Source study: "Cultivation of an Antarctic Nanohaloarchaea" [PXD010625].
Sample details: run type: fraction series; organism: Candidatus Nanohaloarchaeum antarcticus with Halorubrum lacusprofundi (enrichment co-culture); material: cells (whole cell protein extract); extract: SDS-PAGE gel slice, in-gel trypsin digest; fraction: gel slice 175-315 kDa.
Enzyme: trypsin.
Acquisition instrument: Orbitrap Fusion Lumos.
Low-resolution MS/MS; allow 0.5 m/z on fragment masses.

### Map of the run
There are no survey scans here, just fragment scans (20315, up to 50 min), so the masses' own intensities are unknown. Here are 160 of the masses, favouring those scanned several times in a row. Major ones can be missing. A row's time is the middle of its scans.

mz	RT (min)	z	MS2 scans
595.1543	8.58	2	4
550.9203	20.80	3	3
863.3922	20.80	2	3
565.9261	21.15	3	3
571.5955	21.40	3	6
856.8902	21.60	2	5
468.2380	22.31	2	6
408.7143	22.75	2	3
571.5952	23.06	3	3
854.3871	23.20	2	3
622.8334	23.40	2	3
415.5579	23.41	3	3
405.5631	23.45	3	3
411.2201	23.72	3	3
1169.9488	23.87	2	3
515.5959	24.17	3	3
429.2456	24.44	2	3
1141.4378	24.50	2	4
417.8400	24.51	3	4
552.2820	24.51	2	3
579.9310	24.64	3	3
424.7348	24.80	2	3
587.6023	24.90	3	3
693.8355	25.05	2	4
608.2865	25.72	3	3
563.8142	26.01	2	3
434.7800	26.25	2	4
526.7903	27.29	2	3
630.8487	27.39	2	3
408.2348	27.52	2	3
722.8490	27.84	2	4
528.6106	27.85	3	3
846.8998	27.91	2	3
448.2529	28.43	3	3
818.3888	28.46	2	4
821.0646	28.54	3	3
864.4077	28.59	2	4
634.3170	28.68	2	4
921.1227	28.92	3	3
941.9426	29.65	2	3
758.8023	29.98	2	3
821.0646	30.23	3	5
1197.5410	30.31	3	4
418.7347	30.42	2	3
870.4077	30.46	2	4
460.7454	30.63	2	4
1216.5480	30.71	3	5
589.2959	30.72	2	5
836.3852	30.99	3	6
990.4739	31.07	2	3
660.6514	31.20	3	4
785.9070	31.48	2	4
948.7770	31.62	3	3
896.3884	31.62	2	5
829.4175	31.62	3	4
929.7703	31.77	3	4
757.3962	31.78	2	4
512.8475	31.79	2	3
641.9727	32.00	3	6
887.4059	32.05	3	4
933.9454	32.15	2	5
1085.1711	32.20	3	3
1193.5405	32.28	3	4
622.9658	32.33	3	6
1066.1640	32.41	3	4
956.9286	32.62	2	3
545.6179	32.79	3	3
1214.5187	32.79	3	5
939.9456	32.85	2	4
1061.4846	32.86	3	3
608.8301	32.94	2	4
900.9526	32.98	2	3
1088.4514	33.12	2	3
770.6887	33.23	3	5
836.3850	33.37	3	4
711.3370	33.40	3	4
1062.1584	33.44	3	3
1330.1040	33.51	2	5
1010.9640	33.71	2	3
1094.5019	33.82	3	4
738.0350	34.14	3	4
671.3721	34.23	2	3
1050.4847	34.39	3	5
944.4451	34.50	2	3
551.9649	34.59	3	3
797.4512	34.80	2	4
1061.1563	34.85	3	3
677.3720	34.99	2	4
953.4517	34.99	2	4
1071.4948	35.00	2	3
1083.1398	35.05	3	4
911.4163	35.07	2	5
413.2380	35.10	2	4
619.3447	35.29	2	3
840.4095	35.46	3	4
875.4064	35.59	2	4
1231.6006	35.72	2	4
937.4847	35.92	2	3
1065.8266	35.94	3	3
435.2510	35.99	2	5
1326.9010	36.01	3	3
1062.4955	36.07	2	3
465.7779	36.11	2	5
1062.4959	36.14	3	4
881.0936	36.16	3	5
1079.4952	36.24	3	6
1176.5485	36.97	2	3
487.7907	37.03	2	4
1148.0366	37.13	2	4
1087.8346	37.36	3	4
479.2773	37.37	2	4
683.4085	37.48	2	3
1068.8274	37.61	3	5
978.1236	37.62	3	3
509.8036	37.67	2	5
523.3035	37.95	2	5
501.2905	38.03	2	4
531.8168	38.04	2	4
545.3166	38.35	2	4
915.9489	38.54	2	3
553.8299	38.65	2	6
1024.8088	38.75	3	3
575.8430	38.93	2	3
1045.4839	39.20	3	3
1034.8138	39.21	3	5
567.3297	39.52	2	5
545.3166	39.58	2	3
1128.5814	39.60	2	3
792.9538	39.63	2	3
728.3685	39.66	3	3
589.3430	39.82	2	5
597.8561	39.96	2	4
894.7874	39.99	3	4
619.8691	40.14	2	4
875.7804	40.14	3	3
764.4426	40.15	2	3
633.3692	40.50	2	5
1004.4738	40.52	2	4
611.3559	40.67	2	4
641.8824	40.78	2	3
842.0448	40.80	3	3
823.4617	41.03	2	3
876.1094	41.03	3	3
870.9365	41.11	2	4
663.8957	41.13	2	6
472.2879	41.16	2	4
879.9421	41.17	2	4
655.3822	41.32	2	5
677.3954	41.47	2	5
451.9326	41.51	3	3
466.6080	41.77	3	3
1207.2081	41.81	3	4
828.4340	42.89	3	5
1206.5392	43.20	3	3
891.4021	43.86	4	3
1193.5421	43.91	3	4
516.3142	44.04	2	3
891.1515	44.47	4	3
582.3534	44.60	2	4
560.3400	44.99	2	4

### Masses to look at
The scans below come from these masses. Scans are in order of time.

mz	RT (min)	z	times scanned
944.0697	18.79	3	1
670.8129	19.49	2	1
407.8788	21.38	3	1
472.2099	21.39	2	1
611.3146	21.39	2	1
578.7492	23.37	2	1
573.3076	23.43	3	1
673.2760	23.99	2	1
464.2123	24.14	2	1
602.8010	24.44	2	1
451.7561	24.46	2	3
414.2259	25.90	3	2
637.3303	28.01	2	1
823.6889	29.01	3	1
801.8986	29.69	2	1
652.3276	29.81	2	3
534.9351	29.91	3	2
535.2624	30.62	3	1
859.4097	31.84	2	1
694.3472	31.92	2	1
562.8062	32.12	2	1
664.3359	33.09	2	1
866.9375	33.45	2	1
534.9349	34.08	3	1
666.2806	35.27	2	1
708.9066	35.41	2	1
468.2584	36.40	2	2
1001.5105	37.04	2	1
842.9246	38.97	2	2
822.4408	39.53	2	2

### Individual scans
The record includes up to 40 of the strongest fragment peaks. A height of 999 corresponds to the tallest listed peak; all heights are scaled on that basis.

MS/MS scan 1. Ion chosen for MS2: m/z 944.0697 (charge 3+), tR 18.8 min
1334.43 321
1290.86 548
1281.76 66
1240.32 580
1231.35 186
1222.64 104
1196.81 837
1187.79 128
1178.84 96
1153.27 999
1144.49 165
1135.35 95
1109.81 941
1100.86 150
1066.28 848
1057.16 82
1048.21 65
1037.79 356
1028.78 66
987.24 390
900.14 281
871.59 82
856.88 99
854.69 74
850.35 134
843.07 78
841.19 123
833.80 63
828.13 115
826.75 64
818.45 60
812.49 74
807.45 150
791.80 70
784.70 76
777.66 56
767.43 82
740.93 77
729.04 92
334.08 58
Fragment ions: b3-18 = 334.08 | y17^2 = 740.93 | y18^2 = 784.70 | y19^2 = 828.13 | y20^2 = 871.59 | y21^2 = 900.14 | y23^2 = 987.24 | y24^2 = 1037.79 | y25-18^2 = 1057.16 | y25^2 = 1066.28 | y26-18^2 or y26-17^2 = 1100.86 | y26^2 = 1109.81 | y12 = 1135.35 | y27-17^2 or y27-18^2 = 1144.49 | y27^2 = 1153.27 | y28-18^2 = 1187.79 | y28^2 = 1196.81 | y29^2 = 1240.32 | y30-18^2 = 1281.76 | y30^2 = 1290.86 | y31^2 = 1334.43
Suggested sequence: YSTSSSSGTSSGSSSGSSGGSSGSSGGSTRPR
Match probability: 99%

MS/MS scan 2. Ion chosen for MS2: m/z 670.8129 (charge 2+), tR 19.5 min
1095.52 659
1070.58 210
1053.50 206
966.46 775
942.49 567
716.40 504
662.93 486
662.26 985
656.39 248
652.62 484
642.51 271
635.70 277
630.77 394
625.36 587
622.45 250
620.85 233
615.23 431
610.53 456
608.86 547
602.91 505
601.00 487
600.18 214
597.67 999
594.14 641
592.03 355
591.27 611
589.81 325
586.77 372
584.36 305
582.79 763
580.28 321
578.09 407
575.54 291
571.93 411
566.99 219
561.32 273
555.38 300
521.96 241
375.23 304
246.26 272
Fragment ions: y2 = 246.26 | y3 = 375.23 | b5 = 625.36 | y6 = 716.40 | y8 = 942.49 | b8 = 966.46 | y9-17 = 1053.50 | y9 = 1070.58 | b9 = 1095.52
Suggested sequence: NRQPEPEDEAR
Match probability: 99%

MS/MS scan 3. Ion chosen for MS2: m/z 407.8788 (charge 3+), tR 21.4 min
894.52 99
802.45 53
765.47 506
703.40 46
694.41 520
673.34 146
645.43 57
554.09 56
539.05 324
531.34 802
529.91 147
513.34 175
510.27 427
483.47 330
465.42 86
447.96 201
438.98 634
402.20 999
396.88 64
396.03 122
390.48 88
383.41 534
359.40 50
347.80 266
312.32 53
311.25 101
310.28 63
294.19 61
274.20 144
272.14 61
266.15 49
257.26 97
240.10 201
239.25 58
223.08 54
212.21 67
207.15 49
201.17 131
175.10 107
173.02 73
Fragment ions: y1 = 175.10 | b2-18 = 239.25 | b2-17 = 240.10 | b2 or y2-17 = 257.26 | y4^2 = 266.15 | y2 = 274.20 | b3-18 = 310.28 | b3-17 = 311.25 | y5^2 = 347.80 | y6^2 = 383.41 | y7^2 = 447.96 | y8^2 = 483.47 | b5-18 = 510.27 | y4-18 = 513.34 | y4 = 531.34 | b6-18 = 673.34 | y5 = 694.41 | y6 = 765.47 | b7-18 = 802.45 | y7 = 894.52
Suggested sequence: QQAEAYEKVR
Match probability: 99%

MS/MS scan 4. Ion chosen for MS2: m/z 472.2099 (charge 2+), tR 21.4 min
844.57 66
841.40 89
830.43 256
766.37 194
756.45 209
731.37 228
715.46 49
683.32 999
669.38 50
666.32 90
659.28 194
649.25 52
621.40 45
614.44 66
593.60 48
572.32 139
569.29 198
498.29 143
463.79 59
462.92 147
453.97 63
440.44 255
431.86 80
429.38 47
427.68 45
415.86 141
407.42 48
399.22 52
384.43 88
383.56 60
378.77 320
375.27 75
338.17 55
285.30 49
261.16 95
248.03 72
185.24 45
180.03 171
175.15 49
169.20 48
Fragment ions: y1 = 175.15 | b2 = 261.16 | y4^2 = 285.30 | y2 = 338.17 | b3 = 375.27 | y6^2 = 415.86 | y3 = 498.29 | y4 = 569.29 | y5-17 = 666.32 | y5 = 683.32 | y6 = 830.43
Suggested sequence: LM(+15.99)NAC(+57.02)YR
Match probability: 99%

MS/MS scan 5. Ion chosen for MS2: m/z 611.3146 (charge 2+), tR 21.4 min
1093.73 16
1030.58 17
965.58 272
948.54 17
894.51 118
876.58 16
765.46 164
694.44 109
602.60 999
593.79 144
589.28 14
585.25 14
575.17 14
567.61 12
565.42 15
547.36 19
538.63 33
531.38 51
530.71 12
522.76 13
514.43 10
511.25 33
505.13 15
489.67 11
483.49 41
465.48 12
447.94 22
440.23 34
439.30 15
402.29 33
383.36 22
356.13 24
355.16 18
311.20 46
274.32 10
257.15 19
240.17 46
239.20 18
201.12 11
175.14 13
The same neutral mass as scan 3, at another charge and at about the same time. Recurring here: that scan's y1, y4, y5, y6, y6^2, y7, y7^2 and y8^2.
Fragment ions: y1 = 175.14 | b2-17 = 240.17 | b3-17 = 311.20 | y6^2 = 383.36 | y3 = 402.29 | b4-17 = 440.23 | y7^2 = 447.94 | y8^2 = 483.49 | b5-17 = 511.25 | y4 = 531.38 | parent-18^2 = 602.60 | y5 = 694.44 | y6 = 765.46 | y7 = 894.51 | y8 = 965.58
Suggested sequence: QQAEAYEKVR
Match probability: 99%

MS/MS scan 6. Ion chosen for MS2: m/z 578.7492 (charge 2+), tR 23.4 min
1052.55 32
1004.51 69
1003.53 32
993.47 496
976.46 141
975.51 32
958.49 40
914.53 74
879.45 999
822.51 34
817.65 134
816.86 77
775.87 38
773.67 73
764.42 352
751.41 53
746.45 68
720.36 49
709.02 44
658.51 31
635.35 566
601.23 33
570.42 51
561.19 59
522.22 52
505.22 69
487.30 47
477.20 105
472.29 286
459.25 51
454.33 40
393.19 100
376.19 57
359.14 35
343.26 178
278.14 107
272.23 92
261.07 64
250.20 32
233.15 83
Fragment ions: a2 = 250.20 | b2-17 = 261.07 | y2 = 272.23 | b2 = 278.14 | y3 = 343.26 | b3-17 = 376.19 | b3 = 393.19 | y4-18 = 454.33 | y4 = 472.29 | b4-17 = 505.22 | b4 = 522.22 | y5 = 635.35 | y6-18 = 746.45 | y6 = 764.42 | y7 = 879.45 | y8-18 = 975.51 | y8-17 = 976.46 | y8 = 993.47
Suggested sequence: YNDEYEAPR
Match probability: 99%

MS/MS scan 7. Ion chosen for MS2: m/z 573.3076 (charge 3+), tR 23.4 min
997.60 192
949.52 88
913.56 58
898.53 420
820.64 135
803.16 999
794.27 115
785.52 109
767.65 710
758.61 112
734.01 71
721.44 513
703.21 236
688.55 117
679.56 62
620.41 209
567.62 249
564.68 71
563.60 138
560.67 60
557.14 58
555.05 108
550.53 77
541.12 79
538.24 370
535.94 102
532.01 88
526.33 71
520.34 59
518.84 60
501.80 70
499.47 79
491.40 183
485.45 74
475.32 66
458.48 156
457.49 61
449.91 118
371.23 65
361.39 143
Fragment ions: y6^2 = 361.39 | b8^2 = 449.91 | y8^2 = 475.32 | y4 = 491.40 | b9^2 = 499.47 | y9^2 = 532.01 | y14^3 = 535.94 | parent-18^3 = 567.62 | y5 = 620.41 | y12^2 = 703.21 | y6 = 721.44 | y13-18^2 = 758.61 | y13^2 = 767.65 | y14^2 = 803.16 | y7 = 820.64 | b8 = 898.53 | y8 = 949.52 | b9 = 997.60
Suggested sequence: LAEERGIEVTESKTR
Match probability: 99%

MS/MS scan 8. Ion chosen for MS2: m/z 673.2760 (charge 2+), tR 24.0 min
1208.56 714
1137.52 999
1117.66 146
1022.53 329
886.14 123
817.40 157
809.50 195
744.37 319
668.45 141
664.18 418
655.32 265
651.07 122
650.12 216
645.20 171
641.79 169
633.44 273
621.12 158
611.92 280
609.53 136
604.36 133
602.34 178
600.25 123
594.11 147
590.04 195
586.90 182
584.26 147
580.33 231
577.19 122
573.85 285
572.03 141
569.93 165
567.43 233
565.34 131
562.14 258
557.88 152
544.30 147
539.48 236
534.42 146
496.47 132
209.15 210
Fragment ions: b2 = 209.15 | b9^2 = 557.88 | b5-18 = 584.26 | b5 = 602.34 | parent-18^2 = 664.18 | y6 = 744.37 | y8 = 1022.53 | y9 = 1137.52 | y10 = 1208.56
Suggested sequence: HADYDYEYGGR
Match probability: 99%

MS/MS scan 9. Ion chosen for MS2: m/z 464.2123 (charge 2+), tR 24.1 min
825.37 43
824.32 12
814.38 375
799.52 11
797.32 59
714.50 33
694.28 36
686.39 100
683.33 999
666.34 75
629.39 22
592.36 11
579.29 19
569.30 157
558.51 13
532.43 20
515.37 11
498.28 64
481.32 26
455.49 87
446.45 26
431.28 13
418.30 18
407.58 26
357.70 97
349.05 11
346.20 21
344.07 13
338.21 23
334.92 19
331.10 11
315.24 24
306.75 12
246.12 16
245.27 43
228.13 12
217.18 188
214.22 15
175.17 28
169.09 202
Against scan 4, this peptide measures about 16.00 Da lighter. Recurring here: that scan's y1, y2, y3, y4 and y5. Shifted by that mass: that scan's b2 to 245.27, y6 to 814.38.
Fragment ions: y1 = 175.17 | a2 = 217.18 | b2 = 245.27 | y2 = 338.21 | parent-18^2 = 455.49 | y3-17 = 481.32 | y3 = 498.28 | y4 = 569.30 | y5-17 = 666.34 | y5 = 683.33 | y6-17 = 797.32 | y6 = 814.38
Suggested sequence: LMNAC(+57.02)YR
Match probability: 99%

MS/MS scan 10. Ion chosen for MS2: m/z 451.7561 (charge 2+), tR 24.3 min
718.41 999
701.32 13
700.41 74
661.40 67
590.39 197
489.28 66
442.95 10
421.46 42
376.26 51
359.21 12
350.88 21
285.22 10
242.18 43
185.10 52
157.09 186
Fragment ions: y1-18 or a2 = 157.09 | b2 = 185.10 | b3 = 242.18 | y7-18^2 = 350.88 | y3-17 = 359.21 | y3 = 376.26 | y4 = 489.28 | y5 = 590.39 | y6 = 661.40 | y7 = 718.41
Suggested sequence: AIGATLSNR
Match probability: 99%

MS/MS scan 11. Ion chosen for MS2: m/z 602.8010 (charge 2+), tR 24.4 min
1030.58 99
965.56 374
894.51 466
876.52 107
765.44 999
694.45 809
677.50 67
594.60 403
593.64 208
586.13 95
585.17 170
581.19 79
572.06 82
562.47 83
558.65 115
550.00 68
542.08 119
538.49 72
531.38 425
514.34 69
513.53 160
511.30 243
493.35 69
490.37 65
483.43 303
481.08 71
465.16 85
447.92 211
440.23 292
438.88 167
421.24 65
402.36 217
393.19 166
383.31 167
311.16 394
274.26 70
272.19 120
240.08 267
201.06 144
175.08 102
Relative to scan 3, this peptide measures about 17.03 Da lighter. Shared peaks include scan 3's y2, y4, y5, y6, y6^2, y7, y7^2 and y8^2.
Fragment ions: y1 = 175.08 | b2 = 240.08 | y2 = 274.26 | b3 = 311.16 | y6^2 = 383.31 | y3 = 402.36 | y7-18^2 = 438.88 | b4 = 440.23 | y7^2 = 447.92 | y8^2 = 483.43 | b5-18 = 493.35 | b5 = 511.30 | y4 = 531.38 | y9-18^2 = 538.49 | parent-18^2 = 593.64 | y5-17 = 677.50 | y5 = 694.45 | y6 = 765.44 | y7-18 = 876.52 | y7 = 894.51 | y8 = 965.56 | b9 = 1030.58
Suggested sequence: (-17.03)-QQAEAYEKVR
Match probability: 99%

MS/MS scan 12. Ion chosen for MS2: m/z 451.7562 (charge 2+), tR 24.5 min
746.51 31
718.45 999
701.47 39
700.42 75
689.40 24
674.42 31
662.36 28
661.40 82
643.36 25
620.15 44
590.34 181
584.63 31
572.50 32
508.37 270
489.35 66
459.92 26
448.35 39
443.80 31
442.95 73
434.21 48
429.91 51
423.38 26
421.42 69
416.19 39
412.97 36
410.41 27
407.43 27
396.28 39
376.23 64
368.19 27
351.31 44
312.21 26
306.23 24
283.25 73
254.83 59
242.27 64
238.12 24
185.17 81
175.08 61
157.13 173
Same precursor as scan 10 and at about the same time. The peaks in common include that scan's b2, b3, y3, y4, y5, y6 and y7.
Fragment ions: a2 or y1-18 = 157.13 | y1 = 175.08 | b2 = 185.17 | b3 = 242.27 | y3 = 376.23 | b5-18 = 396.28 | y4 = 489.35 | y5 = 590.34 | y6-18 = 643.36 | y6 = 661.40 | y6 M+1 = 662.36 | y7 = 718.45
Suggested sequence: AIGATLSNR
Match probability: 99%

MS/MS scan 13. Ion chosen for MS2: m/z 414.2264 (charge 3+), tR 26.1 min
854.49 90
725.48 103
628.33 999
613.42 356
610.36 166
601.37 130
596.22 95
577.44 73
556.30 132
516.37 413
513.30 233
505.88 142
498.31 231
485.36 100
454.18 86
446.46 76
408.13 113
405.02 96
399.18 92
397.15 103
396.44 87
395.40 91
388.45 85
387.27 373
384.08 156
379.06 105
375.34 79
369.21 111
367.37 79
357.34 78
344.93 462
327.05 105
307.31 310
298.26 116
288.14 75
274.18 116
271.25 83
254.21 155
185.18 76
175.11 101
Fragment ions: y1 = 175.11 | b2-17 = 254.21 | b2 = 271.25 | y2 = 274.18 | y5-18^2 = 298.26 | y5^2 = 307.31 | b3-17 = 367.37 | y3-18 = 369.21 | y3 = 387.27 | y3 M+1 = 388.45 | y4-18 = 498.31 | b4 = 513.30 | y4 = 516.37 | b5-18 = 610.36 | y5 = 613.42 | b5 = 628.33 | b6 = 725.48 | b7 = 854.49
Suggested sequence: NRLEDPELVR
Match probability: 99%

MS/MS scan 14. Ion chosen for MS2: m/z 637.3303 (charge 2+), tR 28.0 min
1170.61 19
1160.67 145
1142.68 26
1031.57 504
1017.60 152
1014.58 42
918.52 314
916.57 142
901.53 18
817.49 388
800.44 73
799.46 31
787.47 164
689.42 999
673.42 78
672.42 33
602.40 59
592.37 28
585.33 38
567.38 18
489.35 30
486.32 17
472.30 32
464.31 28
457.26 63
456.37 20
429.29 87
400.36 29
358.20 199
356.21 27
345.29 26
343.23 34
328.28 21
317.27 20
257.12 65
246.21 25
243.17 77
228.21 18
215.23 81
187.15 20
Fragment ions: a2 = 215.23 | y2-18 = 228.21 | b2 = 243.17 | y2 = 246.21 | y3 = 317.27 | y6^2 = 345.29 | b3 = 358.20 | a4 = 429.29 | b4 = 457.26 | y4 = 464.31 | b5-18 = 567.38 | b5 = 585.33 | y5 = 592.37 | y6-17 = 672.42 | y6 = 689.42 | y7-18 = 799.46 | y7-17 = 800.44 | y7 = 817.49 | y8 = 916.57 | y9-17 = 1014.58 | y9 = 1031.57 | y10-18 = 1142.68 | y10 = 1160.67
Suggested sequence: IEDVQPQFAAR
Match probability: 99%

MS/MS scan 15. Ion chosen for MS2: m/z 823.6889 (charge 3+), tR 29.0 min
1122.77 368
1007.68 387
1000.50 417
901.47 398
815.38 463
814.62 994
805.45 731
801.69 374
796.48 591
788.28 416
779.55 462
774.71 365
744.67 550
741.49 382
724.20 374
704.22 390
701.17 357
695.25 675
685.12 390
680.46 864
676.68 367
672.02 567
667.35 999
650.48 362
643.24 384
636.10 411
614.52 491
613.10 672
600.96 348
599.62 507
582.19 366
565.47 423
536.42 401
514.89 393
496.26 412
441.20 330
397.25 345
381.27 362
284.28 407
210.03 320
Fragment ions: y3 = 284.28 | y5 = 496.26 | b13^2 = 600.96 | b15^2 = 672.02 | y7 = 680.46 | b9 = 814.62 | b11 = 1000.50
Suggested sequence: EAVAN(+0.98)GEAAADAEAASASSDPSPDPAP
Match probability: 50%
Other contenders: something unlisted, probability 50%

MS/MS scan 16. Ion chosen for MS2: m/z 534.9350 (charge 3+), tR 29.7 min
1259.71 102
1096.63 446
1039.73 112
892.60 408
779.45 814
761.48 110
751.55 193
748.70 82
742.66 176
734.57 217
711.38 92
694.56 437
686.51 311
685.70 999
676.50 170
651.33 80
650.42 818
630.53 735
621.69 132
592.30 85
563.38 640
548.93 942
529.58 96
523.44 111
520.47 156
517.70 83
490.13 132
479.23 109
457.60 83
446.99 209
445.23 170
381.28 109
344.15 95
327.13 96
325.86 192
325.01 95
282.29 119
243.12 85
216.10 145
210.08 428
Fragment ions: b2 = 216.10 | y4^2 = 282.29 | y5^2 = 325.86 | b3-17 = 327.13 | b3 = 344.15 | y6-18^2 = 381.28 | y7^2 = 446.99 | a4 = 479.23 | y8^2 = 520.47 | y9^2 = 548.93 | y4 = 563.38 | y10^2 = 630.53 | y5 = 650.42 | y5 M+1 = 651.33 | y11^2 = 694.56 | b6 = 711.38 | y12-18^2 = 742.66 | y12^2 = 751.55 | y6-18 = 761.48 | y6 = 779.45 | y7 = 892.60 | y8 = 1039.73 | y9 = 1096.63 | y10 = 1259.71
Suggested sequence: TNQYGFLESPYRK
Match probability: 99%

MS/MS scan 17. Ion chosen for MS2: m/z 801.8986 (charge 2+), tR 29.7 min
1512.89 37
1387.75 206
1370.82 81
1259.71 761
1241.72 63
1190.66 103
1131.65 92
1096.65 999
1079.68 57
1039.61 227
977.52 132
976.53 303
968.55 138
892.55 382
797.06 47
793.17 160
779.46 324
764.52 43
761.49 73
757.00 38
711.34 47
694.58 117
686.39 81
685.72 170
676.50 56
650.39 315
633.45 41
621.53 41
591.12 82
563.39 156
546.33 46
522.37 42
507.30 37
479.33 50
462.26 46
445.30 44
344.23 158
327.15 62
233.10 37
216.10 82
The same neutral mass as scan 16, at another charge and at about the same time. The peaks in common include that scan's y4, y5, y6, y7, y8, y9, y10 and y11^2.
Fragment ions: b2 = 216.10 | b3-17 = 327.15 | b3 = 344.23 | a4 = 479.33 | b4 = 507.30 | y4 = 563.39 | y10-18^2 = 621.53 | y5-17 = 633.45 | y5 = 650.39 | y11^2 = 694.58 | b6 = 711.34 | y6-18 = 761.49 | y6 = 779.46 | parent-18^2 = 793.17 | y7 = 892.55 | y8 = 1039.61 | y9-17 = 1079.68 | y9 = 1096.65 | y10-18 = 1241.72 | y10 = 1259.71 | y11 = 1387.75
Suggested sequence: TNQYGFLESPYRK
Match probability: 99%

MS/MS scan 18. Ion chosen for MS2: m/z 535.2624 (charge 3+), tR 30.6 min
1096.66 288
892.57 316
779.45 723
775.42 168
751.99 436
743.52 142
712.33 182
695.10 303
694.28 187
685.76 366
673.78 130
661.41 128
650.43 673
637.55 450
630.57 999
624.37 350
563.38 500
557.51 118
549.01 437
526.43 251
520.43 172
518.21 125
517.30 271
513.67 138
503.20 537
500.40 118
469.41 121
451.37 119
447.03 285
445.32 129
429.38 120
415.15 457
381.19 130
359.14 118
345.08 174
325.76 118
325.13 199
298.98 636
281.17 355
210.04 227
Compared with scan 16, this peptide measures about 0.98 Da heavier. Shared peaks include scan 16's y6, y7, y7^2, y8^2, y9, y9^2, y10^2 and y12^2.
Fragment ions: y5^2 = 325.76 | b3 = 345.08 | y7^2 = 447.03 | y8^2 = 520.43 | y9^2 = 549.01 | y4 = 563.38 | y10^2 = 630.57 | y5 = 650.43 | b6-18 or y11^2 = 694.28 | b6 = 712.33 | y12^2 = 751.99 | y6 = 779.45 | y7 = 892.57 | y9 = 1096.66
Suggested sequence: TN(+0.98)QYGFLESPYRK
Match probability: 80%
Other contenders: TNQ(+0.98)YGFLESPYRK, probability 15%
The site of the modification is ambiguous.

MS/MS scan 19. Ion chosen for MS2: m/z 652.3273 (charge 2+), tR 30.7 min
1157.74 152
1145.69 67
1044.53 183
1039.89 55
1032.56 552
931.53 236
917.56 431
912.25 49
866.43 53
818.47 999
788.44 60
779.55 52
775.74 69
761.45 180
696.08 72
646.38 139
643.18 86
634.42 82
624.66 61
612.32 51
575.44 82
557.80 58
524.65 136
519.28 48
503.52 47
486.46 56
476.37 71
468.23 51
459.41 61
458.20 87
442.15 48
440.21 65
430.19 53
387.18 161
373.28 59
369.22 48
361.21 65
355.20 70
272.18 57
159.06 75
Fragment ions: b2 = 159.06 | b3 = 272.18 | y3 = 361.21 | b4-18 = 369.22 | b4 = 387.18 | a5 or y4-18 = 458.20 | b5-18 = 468.23 | y4 = 476.37 | b5 = 486.46 | y5 = 575.44 | parent-18^2 = 643.18 | y6 = 646.38 | y7 = 761.45 | y8 = 818.47 | y9 = 917.56 | y10 = 1032.56 | y11 = 1145.69
Suggested sequence: SALDVGDAVDSVR
Match probability: 99%

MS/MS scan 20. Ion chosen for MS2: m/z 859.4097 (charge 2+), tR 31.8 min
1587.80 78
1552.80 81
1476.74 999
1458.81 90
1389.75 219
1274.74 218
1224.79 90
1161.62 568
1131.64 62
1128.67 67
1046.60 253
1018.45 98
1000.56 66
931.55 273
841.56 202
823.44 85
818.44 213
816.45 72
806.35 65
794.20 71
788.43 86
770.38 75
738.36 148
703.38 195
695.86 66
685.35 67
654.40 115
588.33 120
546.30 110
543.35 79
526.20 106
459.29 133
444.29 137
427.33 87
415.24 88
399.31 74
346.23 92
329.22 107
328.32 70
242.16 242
Fragment ions: b2 = 242.16 | y3-18 = 328.32 | b3 = 329.22 | y3 = 346.23 | b4-17 = 427.33 | b4 = 444.29 | y4 or y8^2 = 459.29 | b6-18 = 654.40 | y9 = 1046.60 | y10 = 1161.62 | y11 = 1274.74 | y12 = 1389.75 | y13-18 = 1458.81 | y13 = 1476.74 | y14-17 = 1587.80
Suggested sequence: LQSDLDELDDDIQAK
Match probability: 99%

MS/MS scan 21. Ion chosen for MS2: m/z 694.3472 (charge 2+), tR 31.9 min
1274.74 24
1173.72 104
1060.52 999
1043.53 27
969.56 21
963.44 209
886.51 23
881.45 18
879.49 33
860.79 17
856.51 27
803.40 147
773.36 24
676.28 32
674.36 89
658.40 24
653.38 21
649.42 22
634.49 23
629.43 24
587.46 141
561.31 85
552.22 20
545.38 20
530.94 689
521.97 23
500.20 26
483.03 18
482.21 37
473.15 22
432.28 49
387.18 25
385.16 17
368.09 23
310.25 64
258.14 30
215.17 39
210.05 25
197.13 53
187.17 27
Fragment ions: a2 = 187.17 | b2-18 = 197.13 | b2 = 215.17 | b3-18 = 310.25 | y4 = 432.28 | y8^2 = 482.21 | y9^2 = 530.94 | y5 = 561.31 | y10^2 = 587.46 | y6 = 674.36 | y7 = 803.40 | y8 = 963.44 | y9-17 = 1043.53 | y9 = 1060.52 | y10 = 1173.72 | y11 = 1274.74
Suggested sequence: LTLPC(+57.02)EIEGAER
Match probability: 99%

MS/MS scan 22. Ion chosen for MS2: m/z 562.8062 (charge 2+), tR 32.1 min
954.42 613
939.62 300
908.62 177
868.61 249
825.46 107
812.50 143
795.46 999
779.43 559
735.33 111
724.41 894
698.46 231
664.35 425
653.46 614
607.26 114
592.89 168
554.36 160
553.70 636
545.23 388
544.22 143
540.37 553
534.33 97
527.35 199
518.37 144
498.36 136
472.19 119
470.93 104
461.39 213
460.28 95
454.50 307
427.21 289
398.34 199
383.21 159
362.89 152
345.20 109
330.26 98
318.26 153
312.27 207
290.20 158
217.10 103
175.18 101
Fragment ions: y1 = 175.18 | b2 = 217.10 | y2 = 290.20 | b3-18 = 312.27 | b3 = 330.26 | y6^2 = 362.89 | b4-18 = 383.21 | y7^2 = 398.34 | y3 = 427.21 | b5 = 472.19 | y9^2 = 498.36 | y4 = 540.37 | parent-18^2 = 553.70 | y5 = 653.46 | b7 = 698.46 | y6 = 724.41 | y7 = 795.46 | y8 = 908.62
Suggested sequence: ESLAALLHDR
Match probability: 99%

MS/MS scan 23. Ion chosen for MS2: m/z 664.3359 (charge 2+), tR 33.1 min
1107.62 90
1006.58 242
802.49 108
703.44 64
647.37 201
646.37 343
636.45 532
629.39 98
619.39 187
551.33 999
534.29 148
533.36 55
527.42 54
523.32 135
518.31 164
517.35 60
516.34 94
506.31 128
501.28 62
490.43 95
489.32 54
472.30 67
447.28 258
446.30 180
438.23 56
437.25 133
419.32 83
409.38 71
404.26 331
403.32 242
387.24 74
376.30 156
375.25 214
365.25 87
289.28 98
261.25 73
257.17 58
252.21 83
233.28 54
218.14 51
Fragment ions: -
Suggested sequence: not identified

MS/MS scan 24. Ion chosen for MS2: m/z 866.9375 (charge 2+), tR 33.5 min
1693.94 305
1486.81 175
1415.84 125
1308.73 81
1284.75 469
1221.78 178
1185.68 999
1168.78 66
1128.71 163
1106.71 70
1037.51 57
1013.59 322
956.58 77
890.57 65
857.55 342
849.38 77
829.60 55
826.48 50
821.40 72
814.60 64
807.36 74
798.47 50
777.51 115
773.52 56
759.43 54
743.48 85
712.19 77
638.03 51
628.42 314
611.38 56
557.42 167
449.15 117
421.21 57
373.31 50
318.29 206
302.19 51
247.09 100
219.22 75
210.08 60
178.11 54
Fragment ions: a2 = 219.22 | b2 = 247.09 | b3 = 318.29 | a4 = 421.21 | b4 = 449.15 | y5 = 557.42 | y6-17 = 611.38 | y6 = 628.42 | y7 = 743.48 | b8-18 = 759.43 | b8 = 777.51 | y8 = 857.55 | y9 = 956.58 | y10 = 1013.59 | y11 = 1128.71 | y12 = 1185.68 | y13 = 1284.75 | y14 = 1415.84 | y15 = 1486.81
Suggested sequence: FVAMVGDGVNDAPALTR
Match probability: 99%

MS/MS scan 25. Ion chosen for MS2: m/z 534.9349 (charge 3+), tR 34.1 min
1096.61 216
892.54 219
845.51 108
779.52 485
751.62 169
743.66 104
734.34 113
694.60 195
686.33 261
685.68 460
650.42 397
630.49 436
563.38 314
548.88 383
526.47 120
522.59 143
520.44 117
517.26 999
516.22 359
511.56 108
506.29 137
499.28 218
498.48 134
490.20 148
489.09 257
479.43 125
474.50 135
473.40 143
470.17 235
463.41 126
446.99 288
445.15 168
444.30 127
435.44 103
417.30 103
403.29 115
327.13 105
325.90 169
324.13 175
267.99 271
Same neutral mass as scan 17, at another charge, but 4 min later. Shared peaks include scan 17's y4, y5, y6, y7, y9 and y11^2.
Fragment ions: y5^2 = 325.90 | y7^2 = 446.99 | y11^3 = 463.41 | y8^2 = 520.44 | y9^2 = 548.88 | y4 = 563.38 | y10^2 = 630.49 | y5 = 650.42 | y11^2 = 694.60 | y12^2 = 751.62 | y6 = 779.52 | y7 = 892.54 | y9 = 1096.61
Suggested sequence: TNQYGFLESPYRK
Match probability: 99%

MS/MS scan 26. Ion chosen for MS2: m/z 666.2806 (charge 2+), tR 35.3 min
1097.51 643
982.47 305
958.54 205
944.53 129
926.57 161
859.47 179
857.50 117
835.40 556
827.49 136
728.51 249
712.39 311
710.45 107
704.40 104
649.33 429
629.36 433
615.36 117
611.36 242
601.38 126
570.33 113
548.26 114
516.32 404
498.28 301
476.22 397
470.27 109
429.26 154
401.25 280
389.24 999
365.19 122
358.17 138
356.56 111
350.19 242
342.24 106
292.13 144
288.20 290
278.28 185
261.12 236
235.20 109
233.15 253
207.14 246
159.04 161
Fragment ions: imm. W = 159.04 | a2 = 207.14 | b2 = 235.20 | b3 = 350.19 | y4 = 548.26 | y5 = 649.33 | y6 = 835.40 | y7 = 982.47 | y8 = 1097.51
Suggested sequence: SFDFWTDREE
Match probability: 99%

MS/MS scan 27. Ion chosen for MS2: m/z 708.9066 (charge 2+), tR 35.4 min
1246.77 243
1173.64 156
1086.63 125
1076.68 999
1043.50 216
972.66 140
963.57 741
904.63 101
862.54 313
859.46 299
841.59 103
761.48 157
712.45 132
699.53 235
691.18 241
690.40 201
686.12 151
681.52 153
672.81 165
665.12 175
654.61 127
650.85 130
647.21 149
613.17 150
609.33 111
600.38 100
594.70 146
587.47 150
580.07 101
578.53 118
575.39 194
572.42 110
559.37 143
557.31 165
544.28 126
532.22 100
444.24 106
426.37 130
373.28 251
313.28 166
Fragment ions: a4 = 313.28 | a5 = 426.37 | y5 = 559.37 | y7 = 761.48 | y8 = 862.54 | y9 = 963.57 | y10 = 1076.68 | y12 = 1246.77
Suggested sequence: AVGILTTSDLISAR
Match probability: 90%

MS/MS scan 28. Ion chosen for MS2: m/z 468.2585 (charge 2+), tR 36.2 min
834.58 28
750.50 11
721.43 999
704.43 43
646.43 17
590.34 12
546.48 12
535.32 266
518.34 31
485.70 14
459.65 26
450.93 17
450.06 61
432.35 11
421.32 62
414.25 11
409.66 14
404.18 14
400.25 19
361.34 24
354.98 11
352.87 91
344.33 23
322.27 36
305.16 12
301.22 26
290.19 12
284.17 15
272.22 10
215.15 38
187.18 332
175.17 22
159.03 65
Fragment ions: imm. W = 159.03 | y1 = 175.17 | a2 = 187.18 | b2 = 215.15 | y2 = 322.27 | y5-17^2 = 352.87 | y5^2 = 361.34 | y3 = 421.32 | y4-17 = 518.34 | y4 = 535.32 | y5-17 = 704.43 | y5 = 721.43 | y6 = 834.58
Suggested sequence: TLWNVFR
Match probability: 99%

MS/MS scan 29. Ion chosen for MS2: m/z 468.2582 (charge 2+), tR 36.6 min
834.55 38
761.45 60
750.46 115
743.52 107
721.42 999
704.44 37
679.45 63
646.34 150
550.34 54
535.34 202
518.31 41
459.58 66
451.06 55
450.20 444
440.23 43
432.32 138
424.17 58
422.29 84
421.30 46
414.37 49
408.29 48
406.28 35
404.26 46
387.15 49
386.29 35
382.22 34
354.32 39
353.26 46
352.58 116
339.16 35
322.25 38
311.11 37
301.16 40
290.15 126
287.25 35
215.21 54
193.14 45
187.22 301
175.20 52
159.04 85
The same precursor as scan 28 and at about the same time. Recurring here: that scan's b2, y1, y2, y3, y4, y5 and y6.
Fragment ions: imm. W = 159.04 | y1 = 175.20 | a2 = 187.22 | b2 = 215.21 | y2 = 322.25 | y3-17 = 404.26 | y3 = 421.30 | y4-17 = 518.31 | y4 = 535.34 | y5-17 = 704.44 | y5 = 721.42 | b6-18 = 743.52 | b6 = 761.45 | y6 = 834.55
Suggested sequence: TLWNVFR
Match probability: 99%

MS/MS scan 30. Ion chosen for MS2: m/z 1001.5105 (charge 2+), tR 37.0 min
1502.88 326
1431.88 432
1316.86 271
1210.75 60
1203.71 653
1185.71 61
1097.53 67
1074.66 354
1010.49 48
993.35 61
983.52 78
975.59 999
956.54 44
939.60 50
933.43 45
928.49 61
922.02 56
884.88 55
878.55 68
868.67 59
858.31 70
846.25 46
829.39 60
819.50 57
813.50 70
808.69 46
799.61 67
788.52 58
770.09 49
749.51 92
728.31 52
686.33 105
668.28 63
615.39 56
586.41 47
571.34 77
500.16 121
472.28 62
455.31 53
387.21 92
Fragment ions: b4 = 387.21 | a5 = 472.28 | b5 = 500.16 | b6 = 571.34 | y5 = 586.41 | b7-18 = 668.28 | b7 = 686.33 | y6 = 749.51 | y14^2 = 808.69 | y7 = 878.55 | b9 = 928.49 | y8 = 975.59 | b10-17 = 1010.49 | y9 = 1074.66 | y10-18 = 1185.71 | y10 = 1203.71 | y11 = 1316.86 | y12 = 1431.88 | y13 = 1502.88
Suggested sequence: AAEDLADIEVPEYAQVIR
Match probability: 99%

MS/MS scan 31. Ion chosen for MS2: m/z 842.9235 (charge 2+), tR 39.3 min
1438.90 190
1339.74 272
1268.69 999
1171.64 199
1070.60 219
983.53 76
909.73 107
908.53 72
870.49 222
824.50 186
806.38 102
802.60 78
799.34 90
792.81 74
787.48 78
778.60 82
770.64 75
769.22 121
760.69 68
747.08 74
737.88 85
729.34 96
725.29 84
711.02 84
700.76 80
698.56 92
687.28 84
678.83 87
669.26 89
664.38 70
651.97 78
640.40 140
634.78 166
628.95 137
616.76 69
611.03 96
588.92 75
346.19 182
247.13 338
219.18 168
Fragment ions: a2 = 219.18 | b2 = 247.13 | b3 = 346.19 | y10^2 = 634.78 | y4 = 640.40 | y12-18^2 = 711.02 | y13-18^2 = 760.69 | a8 = 787.48 | y6 = 870.49 | y7 = 983.53 | y8 = 1070.60 | y9 = 1171.64 | y10 = 1268.69 | y11 = 1339.74 | y12 = 1438.90
Suggested sequence: FVVAPTSITEC(+57.02)FWK
Match probability: 99%

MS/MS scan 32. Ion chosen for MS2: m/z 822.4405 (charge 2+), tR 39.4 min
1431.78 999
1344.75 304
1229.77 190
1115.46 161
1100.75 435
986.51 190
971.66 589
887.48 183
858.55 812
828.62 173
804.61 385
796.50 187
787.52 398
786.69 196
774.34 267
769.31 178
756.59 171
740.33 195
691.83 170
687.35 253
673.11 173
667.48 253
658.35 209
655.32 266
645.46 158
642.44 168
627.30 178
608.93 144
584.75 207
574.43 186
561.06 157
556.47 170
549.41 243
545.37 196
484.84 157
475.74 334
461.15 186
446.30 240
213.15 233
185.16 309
Fragment ions: a2 = 185.16 | b2 = 213.15 | y4 = 446.30 | y5 = 545.37 | a6 = 645.46 | b6-18 = 655.32 | y6 = 658.35 | y12^2 = 673.11 | y7 = 787.52 | y8 = 858.55 | y9 = 971.66 | b9 = 986.51 | y10 = 1100.75 | y11 = 1229.77 | y12 = 1344.75 | y13 = 1431.78
Suggested sequence: VLSDEEIAELVELGK
Match probability: 99%

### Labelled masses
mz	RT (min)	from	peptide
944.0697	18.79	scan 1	YSTSSSSGTSSGSSSGSSGGSSGSSGGSTRPR
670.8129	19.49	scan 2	NRQPEPEDEAR
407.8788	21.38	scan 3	QQAEAYEKVR
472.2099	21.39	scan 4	LM(+15.99)NAC(+57.02)YR
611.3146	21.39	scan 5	QQAEAYEKVR
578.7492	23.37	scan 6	YNDEYEAPR
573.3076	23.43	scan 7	LAEERGIEVTESKTR
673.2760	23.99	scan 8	HADYDYEYGGR
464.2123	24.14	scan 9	LMNAC(+57.02)YR
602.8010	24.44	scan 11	(-17.03)-QQAEAYEKVR
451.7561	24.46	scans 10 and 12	AIGATLSNR
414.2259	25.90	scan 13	NRLEDPELVR
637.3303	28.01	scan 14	IEDVQPQFAAR
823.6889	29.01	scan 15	EAVAN(+0.98)GEAAADAEAASASSDPSPDPAP (uncertain)
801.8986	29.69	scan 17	TNQYGFLESPYRK
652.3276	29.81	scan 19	SALDVGDAVDSVR
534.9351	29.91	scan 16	TNQYGFLESPYRK
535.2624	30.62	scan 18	TN(+0.98)QYGFLESPYRK (site uncertain)
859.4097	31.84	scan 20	LQSDLDELDDDIQAK
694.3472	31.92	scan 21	LTLPC(+57.02)EIEGAER
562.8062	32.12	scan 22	ESLAALLHDR
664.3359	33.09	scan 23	unknown
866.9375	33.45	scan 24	FVAMVGDGVNDAPALTR
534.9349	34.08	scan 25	TNQYGFLESPYRK
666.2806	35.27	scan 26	SFDFWTDREE
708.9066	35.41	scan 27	AVGILTTSDLISAR
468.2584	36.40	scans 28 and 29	TLWNVFR
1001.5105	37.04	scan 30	AAEDLADIEVPEYAQVIR
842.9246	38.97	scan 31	FVVAPTSITEC(+57.02)FWK
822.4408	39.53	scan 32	VLSDEEIAELVELGK